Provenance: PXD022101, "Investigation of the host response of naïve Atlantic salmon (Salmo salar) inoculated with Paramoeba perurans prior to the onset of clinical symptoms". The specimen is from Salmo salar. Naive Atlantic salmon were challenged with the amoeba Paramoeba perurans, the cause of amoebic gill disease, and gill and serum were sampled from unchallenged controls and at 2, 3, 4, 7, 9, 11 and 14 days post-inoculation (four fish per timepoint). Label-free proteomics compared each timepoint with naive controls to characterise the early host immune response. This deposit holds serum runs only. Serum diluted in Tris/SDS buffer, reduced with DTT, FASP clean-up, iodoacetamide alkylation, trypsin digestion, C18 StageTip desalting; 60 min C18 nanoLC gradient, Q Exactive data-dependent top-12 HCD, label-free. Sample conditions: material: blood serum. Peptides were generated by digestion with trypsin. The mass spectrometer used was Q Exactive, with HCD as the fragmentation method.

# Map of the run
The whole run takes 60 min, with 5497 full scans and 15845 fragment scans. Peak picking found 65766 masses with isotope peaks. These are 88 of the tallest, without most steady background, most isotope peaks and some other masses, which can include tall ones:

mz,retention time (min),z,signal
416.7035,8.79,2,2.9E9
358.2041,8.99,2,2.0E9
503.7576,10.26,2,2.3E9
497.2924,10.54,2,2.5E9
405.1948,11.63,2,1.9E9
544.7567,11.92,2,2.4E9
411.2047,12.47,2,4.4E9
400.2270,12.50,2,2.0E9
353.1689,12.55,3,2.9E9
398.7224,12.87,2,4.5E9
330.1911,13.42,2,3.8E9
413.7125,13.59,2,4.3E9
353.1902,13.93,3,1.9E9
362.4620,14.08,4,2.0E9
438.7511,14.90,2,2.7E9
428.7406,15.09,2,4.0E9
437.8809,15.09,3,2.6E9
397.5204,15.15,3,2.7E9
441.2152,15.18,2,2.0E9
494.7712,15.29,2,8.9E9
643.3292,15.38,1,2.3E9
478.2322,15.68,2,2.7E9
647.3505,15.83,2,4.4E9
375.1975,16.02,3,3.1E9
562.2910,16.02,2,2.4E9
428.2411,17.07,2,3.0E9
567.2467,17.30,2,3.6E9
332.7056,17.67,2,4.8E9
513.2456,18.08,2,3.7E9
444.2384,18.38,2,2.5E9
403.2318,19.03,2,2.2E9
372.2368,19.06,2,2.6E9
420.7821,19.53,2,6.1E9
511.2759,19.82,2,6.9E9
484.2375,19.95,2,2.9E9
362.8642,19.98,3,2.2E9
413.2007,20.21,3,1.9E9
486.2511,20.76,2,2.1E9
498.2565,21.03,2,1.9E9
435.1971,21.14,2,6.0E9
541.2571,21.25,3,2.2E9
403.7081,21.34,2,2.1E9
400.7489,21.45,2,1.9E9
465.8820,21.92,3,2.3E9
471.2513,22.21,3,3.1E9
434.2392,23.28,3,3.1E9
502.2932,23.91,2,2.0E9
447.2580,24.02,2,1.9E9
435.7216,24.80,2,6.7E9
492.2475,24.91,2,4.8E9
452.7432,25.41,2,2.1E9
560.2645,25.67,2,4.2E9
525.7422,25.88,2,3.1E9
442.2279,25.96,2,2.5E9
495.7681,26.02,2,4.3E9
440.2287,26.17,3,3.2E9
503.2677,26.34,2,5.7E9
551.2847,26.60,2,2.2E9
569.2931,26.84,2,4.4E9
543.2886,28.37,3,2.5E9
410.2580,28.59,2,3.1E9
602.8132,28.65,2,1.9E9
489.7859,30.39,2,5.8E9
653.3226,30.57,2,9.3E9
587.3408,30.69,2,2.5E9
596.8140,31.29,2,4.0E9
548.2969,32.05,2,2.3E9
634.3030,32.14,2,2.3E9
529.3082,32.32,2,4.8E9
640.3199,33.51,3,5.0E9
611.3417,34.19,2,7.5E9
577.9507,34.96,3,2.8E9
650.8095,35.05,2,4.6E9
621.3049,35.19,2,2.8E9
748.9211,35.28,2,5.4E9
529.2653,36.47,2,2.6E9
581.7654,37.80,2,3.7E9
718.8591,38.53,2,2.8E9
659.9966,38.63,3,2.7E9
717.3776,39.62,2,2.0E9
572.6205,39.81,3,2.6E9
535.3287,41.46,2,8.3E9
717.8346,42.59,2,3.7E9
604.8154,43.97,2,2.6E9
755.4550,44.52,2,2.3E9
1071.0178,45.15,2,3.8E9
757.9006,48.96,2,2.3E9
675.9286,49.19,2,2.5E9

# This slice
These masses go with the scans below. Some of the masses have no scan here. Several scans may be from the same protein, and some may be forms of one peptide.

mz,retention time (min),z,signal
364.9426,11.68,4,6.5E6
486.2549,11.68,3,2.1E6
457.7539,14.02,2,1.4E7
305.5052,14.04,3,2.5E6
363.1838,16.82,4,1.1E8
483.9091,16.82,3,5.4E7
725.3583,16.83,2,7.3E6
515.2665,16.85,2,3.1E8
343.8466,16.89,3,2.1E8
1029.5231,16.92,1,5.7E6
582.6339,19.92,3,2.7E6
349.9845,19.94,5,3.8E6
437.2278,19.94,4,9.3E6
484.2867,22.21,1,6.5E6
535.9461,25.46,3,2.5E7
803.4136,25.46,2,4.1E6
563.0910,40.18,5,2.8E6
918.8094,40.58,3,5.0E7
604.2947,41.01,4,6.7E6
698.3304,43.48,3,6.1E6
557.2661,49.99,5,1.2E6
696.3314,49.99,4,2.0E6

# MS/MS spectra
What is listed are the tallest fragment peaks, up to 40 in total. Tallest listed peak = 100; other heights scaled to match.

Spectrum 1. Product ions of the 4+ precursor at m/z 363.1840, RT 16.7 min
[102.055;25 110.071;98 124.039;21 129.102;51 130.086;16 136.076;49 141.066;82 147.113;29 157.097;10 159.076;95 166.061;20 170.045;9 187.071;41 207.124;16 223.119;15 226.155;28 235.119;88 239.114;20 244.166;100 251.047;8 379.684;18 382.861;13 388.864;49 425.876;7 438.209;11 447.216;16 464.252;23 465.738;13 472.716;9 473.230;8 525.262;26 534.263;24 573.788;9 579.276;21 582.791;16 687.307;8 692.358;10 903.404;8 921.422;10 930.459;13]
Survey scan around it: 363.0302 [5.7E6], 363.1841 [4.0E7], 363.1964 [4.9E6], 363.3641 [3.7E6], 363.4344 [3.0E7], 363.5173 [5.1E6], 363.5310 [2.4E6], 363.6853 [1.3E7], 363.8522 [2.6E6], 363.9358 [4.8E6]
Labelled peaks: 147.11 y1 +K | 244.17 y2 +P | 464.25 y4 +GY | 579.28 y5 +D | 692.36 y6 +L | 930.46 y8 +TH | 465.74 y8²⁺ | 534.26 y9²⁺ +H | 582.79 y10²⁺ +P | 388.86 y10³⁺ | 157.10 b2 +VG | 379.68 b7²⁺ | 130.09 y1-NH3 | 226.16 y2-H2O | 447.22 y4-NH3 | 525.26 y9-H2O²⁺ | 573.79 y10-H2O²⁺ | 129.10 a2 | 159.08 internal GE-CO | 187.07 internal GE | 207.12 internal PH-CO | 235.12 internal PH | 239.11 internal HT | 102.06 immonium E | 110.07 immonium H | 136.08 immonium Y
Proposed peptide: VGEPHTHLDGYPK (almost certain, 99%)

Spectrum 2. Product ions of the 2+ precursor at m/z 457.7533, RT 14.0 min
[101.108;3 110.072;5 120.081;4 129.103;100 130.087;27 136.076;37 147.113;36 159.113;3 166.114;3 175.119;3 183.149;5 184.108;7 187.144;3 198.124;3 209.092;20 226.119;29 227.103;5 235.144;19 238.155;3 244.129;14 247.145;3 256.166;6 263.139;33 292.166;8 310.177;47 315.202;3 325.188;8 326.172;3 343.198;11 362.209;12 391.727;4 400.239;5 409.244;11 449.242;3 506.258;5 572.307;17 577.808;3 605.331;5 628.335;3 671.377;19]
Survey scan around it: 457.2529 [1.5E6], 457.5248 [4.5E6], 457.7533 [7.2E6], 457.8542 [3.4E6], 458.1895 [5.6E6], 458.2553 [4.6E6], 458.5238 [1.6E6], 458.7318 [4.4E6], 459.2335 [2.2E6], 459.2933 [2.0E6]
Labelled peaks: 147.11 y1 +K | 310.18 y2 +Y | 409.24 y3 +V | 572.31 y4 +Y | 671.38 y5 +V | 400.24 y6²⁺ +K | 244.13 b2 +DK | 343.20 b3 +V | 506.26 b4 +Y | 605.33 b5 +V | 129.10 y1-H2O | 130.09 y1-NH3 | 292.17 y2-H2O | 391.73 y6-NH3²⁺ | 226.12 b2-H2O | 227.10 b2-NH3 | 325.19 b3-H2O | 326.17 b3-NH3 | 315.20 a3 | 449.24 precursor-NH3²⁺ | 235.14 internal VY-CO | 263.14 internal VY | 362.21 internal VYV | 101.11 immonium K | 136.08 immonium Y
Proposed peptide: DKVYVYK (almost certain, 99%)

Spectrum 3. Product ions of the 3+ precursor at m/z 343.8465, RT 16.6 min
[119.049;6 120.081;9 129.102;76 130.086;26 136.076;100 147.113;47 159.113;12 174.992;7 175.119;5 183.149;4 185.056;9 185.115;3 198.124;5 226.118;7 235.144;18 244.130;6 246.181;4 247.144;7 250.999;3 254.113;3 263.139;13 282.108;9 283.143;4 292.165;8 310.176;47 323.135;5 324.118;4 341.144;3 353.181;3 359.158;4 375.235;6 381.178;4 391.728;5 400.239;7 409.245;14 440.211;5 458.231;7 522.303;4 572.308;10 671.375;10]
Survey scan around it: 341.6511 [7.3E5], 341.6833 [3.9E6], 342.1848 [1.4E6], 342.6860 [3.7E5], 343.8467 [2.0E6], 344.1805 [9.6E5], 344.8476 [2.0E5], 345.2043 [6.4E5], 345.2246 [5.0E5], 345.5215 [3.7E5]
Relative to scan 2, the neutral mass is about 115.03 Da heavier. Recurring here: scan 2's y1, y2, y3, y4, y5 and y6²⁺. Moved by the same mass: scan 2's b2 to 359.16 (b3 here).
Labelled peaks: 147.11 y1 +K | 310.18 y2 +Y | 409.25 y3 +V | 572.31 y4 +Y | 671.38 y5 +V | 400.24 y6²⁺ +K | 359.16 b3 +DDK | 129.10 y1-H2O | 130.09 y1-NH3 | 292.17 y2-H2O | 391.73 y6-NH3²⁺ | 341.14 b3-H2O | 440.21 b4-H2O | 235.14 internal VY-CO | 244.13 internal DK | 263.14 internal VY | 136.08 immonium Y
Proposed peptide: DDKVYVYK (almost certain, 99%)

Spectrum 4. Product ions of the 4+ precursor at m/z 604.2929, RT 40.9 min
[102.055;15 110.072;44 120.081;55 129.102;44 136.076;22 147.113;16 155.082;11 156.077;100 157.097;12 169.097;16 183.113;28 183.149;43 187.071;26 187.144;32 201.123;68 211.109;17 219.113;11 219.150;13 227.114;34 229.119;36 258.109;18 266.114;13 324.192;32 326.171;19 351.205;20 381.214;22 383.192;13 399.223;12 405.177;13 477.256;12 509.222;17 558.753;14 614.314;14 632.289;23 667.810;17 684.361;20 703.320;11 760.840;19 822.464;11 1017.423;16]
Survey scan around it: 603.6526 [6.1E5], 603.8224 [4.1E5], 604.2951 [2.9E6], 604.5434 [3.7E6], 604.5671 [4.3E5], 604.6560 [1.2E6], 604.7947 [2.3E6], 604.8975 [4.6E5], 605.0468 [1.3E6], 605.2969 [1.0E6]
Labelled peaks: 156.08 y1 +H | 227.11 y2 +A | 477.26 y4 +HI | 614.31 y5 +H | 1017.42 y8 +C[+57.0215]QD | 509.22 y8²⁺ | 558.75 y9²⁺ +V | 632.29 y10²⁺ +F | 667.81 y11²⁺ +A | 703.32 y12²⁺ +A | 760.84 y13²⁺ +D | 229.12 b2 +EV | 399.22 b4 +LG | 684.36 b7 +VEG | 211.11 b2-H2O | 324.19 b3-H2O | 381.21 b4-H2O | 102.06 a1 | 201.12 a2 | 129.10 internal GV-CO | 155.08 internal GP | 157.10 internal GV | 187.07 internal EG | 219.11 internal AF | 258.11 internal DAA | 326.17 internal PID | 383.19 internal VEGP | 405.18 internal DAAF | 110.07 immonium H | 120.08 immonium F
Proposed peptide: EVLGVEGPIDAAFVC[+57.0215]QDHHIAH (almost certain, 99%)

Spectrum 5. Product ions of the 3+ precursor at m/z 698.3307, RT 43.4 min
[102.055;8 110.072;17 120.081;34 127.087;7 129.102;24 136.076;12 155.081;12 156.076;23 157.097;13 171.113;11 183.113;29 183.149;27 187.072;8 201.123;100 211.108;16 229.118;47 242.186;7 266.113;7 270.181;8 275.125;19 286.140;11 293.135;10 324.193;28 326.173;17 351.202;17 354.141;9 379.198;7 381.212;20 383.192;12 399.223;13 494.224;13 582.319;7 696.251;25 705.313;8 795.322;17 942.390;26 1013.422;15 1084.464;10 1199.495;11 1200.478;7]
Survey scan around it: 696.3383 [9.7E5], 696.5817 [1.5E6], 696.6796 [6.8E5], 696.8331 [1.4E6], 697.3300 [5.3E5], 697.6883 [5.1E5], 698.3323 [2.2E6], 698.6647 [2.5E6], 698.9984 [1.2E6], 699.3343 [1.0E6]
Against scan 4, the neutral mass is about 321.17 Da lighter. The peaks in common include scan 4's b2, b4 and y1. Moved by the same mass: that scan's y5 to 293.14 (y2 here), y8 to 696.25 (y5 here).
Labelled peaks: 156.08 y1 +H | 293.14 y2 +H | 696.25 y5 +C[+57.0215]QD | 795.32 y6 +V | 942.39 y7 +F | 1013.42 y8 +A | 1084.46 y9 +A | 1199.50 y10 +D | 705.31 y12²⁺ +PI | 229.12 b2 +EV | 399.22 b4 +LG | 275.13 y2-H2O | 211.11 b2-H2O | 324.19 b3-H2O | 381.21 b4-H2O | 102.06 a1 | 201.12 a2 | 127.09 internal GP-CO | 129.10 internal GV-CO | 155.08 internal GP | 157.10 internal GV | 171.11 internal LG | 187.07 internal EG | 270.18 internal VLG | 286.14 internal GVE | 326.17 internal PID | 383.19 internal VEGP | 110.07 immonium H | 120.08 immonium F
Proposed peptide: EVLGVEGPIDAAFVC[+57.0215]QDHH (almost certain, 99%)

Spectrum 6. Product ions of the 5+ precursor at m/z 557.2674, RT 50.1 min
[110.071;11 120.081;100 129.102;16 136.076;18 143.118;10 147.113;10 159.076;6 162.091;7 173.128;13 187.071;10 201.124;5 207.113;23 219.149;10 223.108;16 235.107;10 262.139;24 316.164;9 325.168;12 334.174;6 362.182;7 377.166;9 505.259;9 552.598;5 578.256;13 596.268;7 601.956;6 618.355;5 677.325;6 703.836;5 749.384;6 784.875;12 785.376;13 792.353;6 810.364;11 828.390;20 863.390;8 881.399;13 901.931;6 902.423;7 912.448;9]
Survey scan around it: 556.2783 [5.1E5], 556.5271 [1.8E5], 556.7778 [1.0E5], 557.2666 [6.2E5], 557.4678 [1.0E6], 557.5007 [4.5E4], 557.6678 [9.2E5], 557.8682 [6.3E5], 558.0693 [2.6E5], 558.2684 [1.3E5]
Labelled peaks: 147.11 y1 +K | 262.14 y2 +D | 377.17 y3 +D | 505.26 y4 +K | 749.38 y6 +MI | 912.45 y7 +Y | 784.88 y12²⁺ | 828.39 y13²⁺ +S | 552.60 y13³⁺ | 901.93 y14²⁺ +F | 596.27 b5 | 810.36 b7 +VD | 881.40 b8 +A | 129.10 y1-H2O | 362.18 b3-H2O | 578.26 b5-H2O | 677.33 b6-H2O | 792.35 b7-H2O | 863.39 b8-H2O | 159.08 internal DA-CO | 187.07 internal DA | 207.11 internal FS-CO | 235.11 internal FS | 316.16 internal VFS-H2O | 334.17 internal VFS | 110.07 immonium H | 120.08 immonium F | 136.08 immonium Y | 785.38 y12²⁺ 13C
Proposed peptide: ELHSEVDAVFSYENHLYMIKDDK (almost certain, 99%)

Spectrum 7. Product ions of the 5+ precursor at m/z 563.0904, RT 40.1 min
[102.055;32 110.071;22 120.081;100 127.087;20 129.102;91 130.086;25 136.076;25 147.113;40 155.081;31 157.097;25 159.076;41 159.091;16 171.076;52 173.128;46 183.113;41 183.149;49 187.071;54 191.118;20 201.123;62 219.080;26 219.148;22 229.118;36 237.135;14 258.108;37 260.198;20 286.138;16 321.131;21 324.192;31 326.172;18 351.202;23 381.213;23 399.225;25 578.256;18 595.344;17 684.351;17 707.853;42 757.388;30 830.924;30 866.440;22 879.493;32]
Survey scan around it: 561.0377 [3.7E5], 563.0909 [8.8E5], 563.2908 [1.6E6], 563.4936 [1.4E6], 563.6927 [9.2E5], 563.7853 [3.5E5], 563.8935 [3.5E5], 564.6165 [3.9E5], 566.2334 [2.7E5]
Labelled peaks: 147.11 y1 +K | 260.20 y2 +I | 707.85 y11²⁺ | 757.39 y12²⁺ +V | 830.92 y13²⁺ +F | 866.44 y14²⁺ +A | 229.12 b2 +EV | 399.23 b4 +LG | 684.35 b7 +VEG | 129.10 y1-H2O | 130.09 y1-NH3 | 324.19 b3-H2O | 381.21 b4-H2O | 102.06 a1 | 201.12 a2 | 127.09 internal GP-CO | 155.08 internal GP | 157.10 internal GV | 159.08 internal EG-CO | 187.07 internal EG | 258.11 internal DAA | 286.14 internal GVE | 326.17 internal PID | 110.07 immonium H | 120.08 immonium F
Proposed peptide: EVLGVEGPIDAAFVC[+57.0215]QDHHIAH[+57.0215]VIK (less likely, 10%); or EVLGVEGPIDAAFVC[+57.0215]QDHH[+57.0215]IAHVIK (less likely, 10%); or EVLGVEGPIDAAFVC[+57.0215]QDH[+57.0215]HIAHVIK (less likely, 10%)
Too few site-determining ions to place the modification firmly.

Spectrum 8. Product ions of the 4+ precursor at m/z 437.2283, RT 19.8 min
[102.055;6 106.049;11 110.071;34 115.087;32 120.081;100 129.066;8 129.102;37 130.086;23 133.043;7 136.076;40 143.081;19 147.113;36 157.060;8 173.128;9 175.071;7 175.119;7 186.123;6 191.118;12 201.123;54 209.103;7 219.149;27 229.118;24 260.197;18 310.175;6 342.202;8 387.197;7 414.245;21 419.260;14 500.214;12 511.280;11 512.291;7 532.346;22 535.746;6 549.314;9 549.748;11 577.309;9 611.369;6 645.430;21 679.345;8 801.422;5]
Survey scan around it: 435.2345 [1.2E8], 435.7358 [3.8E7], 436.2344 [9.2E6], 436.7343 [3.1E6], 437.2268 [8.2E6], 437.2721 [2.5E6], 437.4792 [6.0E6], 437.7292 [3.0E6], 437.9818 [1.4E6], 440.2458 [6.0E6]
Labelled peaks: 147.11 y1 +K | 260.20 y2 +I | 679.35 y11²⁺ | 143.08 b2 +AA | 129.10 y1-H2O | 130.09 y1-NH3 | 115.09 a2 | 110.07 immonium H | 120.08 immonium F | 133.04 immonium C(cam)
Proposed peptide: AAFVC[+57.0215]QDHHIAHVIK (highly likely, 85%)

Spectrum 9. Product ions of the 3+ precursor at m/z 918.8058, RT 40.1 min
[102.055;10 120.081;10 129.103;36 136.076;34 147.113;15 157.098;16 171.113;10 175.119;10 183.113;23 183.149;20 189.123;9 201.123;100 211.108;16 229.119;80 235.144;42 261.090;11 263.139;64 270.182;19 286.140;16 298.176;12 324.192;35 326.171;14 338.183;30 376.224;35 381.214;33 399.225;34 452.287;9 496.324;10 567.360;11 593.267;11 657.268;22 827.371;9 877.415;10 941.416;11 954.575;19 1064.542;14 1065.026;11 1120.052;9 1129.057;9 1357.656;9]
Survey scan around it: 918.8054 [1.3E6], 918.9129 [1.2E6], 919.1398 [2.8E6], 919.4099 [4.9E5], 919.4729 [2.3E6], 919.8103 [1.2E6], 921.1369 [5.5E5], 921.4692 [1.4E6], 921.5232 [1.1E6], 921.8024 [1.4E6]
Compared with scan 4, this peptide measures about 340.25 Da heavier. The peaks in common include that scan's b2 and b4. Moved by the same mass: scan 4's y1 to 496.32 (y4 here), y2 to 567.36 (y5 here), y5 to 954.58 (y8 here).
Labelled peaks: 147.11 y1 +K | 496.32 y4 +HVI | 567.36 y5 +A | 954.58 y8 +HHI | 1064.54 y19²⁺ | 1129.06 y20²⁺ +E | 229.12 b2 +EV | 399.23 b4 +LG | 129.10 y1-H2O | 1120.05 y20-H2O²⁺ | 211.11 b2-H2O | 324.19 b3-H2O | 381.21 b4-H2O | 102.06 a1 | 201.12 a2 | 157.10 internal GV | 171.11 internal LG | 270.18 internal VLG | 286.14 internal GVE | 326.17 internal PID | 120.08 immonium F
Proposed peptide: EVLGVEGPIDAAFVC[+57.0215]QDHHIAHVIK (highly likely, 90%)

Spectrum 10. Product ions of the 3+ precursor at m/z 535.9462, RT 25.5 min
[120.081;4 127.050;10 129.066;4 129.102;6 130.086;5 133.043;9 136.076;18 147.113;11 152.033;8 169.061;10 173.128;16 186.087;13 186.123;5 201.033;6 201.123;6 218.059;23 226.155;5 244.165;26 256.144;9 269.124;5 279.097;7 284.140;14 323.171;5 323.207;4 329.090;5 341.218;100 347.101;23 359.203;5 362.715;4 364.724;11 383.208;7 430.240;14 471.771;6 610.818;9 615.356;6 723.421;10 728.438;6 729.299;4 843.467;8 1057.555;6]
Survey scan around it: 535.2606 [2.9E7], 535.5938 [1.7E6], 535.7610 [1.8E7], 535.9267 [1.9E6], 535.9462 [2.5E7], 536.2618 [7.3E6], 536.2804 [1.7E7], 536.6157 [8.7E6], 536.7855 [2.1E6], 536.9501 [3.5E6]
Labelled peaks: 359.20 y3 +SPR | 430.24 y4 +A | 615.36 y5 +K[+57.0215] | 728.44 y6 +L | 364.72 y6²⁺ | 843.47 y7 +D | 471.77 y8²⁺ +V | 1057.56 y9 +D | 610.82 y10²⁺ +Y | 186.09 b2 +GQ | 169.06 b2-NH3 | 269.12 b3-H2O | 136.08 immonium Y
Proposed peptide: GQTVYDVDLK[+57.0215]ASPR (highly likely, 90%)

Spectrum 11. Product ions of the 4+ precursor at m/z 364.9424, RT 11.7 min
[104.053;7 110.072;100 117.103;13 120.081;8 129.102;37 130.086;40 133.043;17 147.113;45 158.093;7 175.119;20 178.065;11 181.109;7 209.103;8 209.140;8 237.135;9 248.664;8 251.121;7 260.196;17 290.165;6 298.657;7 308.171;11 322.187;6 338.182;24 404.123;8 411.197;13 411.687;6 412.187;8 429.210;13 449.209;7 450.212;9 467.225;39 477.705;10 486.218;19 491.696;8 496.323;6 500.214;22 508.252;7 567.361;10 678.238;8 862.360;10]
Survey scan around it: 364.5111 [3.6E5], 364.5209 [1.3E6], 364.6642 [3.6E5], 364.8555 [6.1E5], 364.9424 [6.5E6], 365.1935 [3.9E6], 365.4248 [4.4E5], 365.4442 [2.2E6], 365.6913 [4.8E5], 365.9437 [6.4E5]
Compared with scan 9, the neutral mass is about 1297.66 Da lighter. Shared peaks include that scan's y1, y4 and y5.
Labelled peaks: 147.11 y1 +K | 260.20 y2 +I | 496.32 y4 +HV | 248.66 y4²⁺ | 567.36 y5 +A | 129.10 y1-H2O | 130.09 y1-NH3 | 308.17 internal AHV | 322.19 internal HIA | 404.12 internal C[+57.0215]QD | 110.07 immonium H | 133.04 immonium C(cam)
Proposed peptide: VC[+57.0215]QDHHIAHVIK (highly likely, 85%)

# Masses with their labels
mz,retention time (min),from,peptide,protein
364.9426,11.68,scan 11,VC[+57.0215]QDHHIAHVIK,hpxa
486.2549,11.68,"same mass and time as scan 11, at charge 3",VC[+57.0215]QDHHIAHVIK,hpxa
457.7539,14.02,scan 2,DKVYVYK,hpxa
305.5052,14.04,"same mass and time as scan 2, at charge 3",DKVYVYK,hpxa
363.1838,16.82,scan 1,VGEPHTHLDGYPK,hpxa
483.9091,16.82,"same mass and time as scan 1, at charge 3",VGEPHTHLDGYPK,hpxa
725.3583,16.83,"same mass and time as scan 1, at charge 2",VGEPHTHLDGYPK,hpxa
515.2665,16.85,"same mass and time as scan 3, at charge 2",DDKVYVYK,hpxa
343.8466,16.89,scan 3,DDKVYVYK,hpxa
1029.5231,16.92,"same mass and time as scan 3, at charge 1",DDKVYVYK,hpxa
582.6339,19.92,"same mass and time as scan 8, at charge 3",AAFVC[+57.0215]QDHHIAHVIK,hpxa
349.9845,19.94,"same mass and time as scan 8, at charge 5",AAFVC[+57.0215]QDHHIAHVIK,hpxa
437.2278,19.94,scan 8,AAFVC[+57.0215]QDHHIAHVIK,hpxa
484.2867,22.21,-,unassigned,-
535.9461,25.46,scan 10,GQTVYDVDLK[+57.0215]ASPR,hpxa
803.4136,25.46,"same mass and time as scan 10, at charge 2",GQTVYDVDLK[+57.0215]ASPR,hpxa
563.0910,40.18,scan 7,EVLGVEGPIDAAFVC[+57.0215]QDHHIAH[+57.0215]VIK (only a guess),"hpxa, if the peptide is right"
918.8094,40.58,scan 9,EVLGVEGPIDAAFVC[+57.0215]QDHHIAHVIK,hpxa
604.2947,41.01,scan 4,EVLGVEGPIDAAFVC[+57.0215]QDHHIAH,hpxa
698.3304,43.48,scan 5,EVLGVEGPIDAAFVC[+57.0215]QDHH,hpxa
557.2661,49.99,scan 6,ELHSEVDAVFSYENHLYMIKDDK,hpxa
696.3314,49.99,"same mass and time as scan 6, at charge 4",ELHSEVDAVFSYENHLYMIKDDK,hpxa

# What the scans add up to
- Scans 1, 2, 3, 4, 5, 6, 8, 9, 10 and 11: 10 peptides of Hemopexin (hpxa, A0A1S3PQV6). These scans cover residues 304-344 and 348-386 of its 448 residues. Scan 7 may belong here too.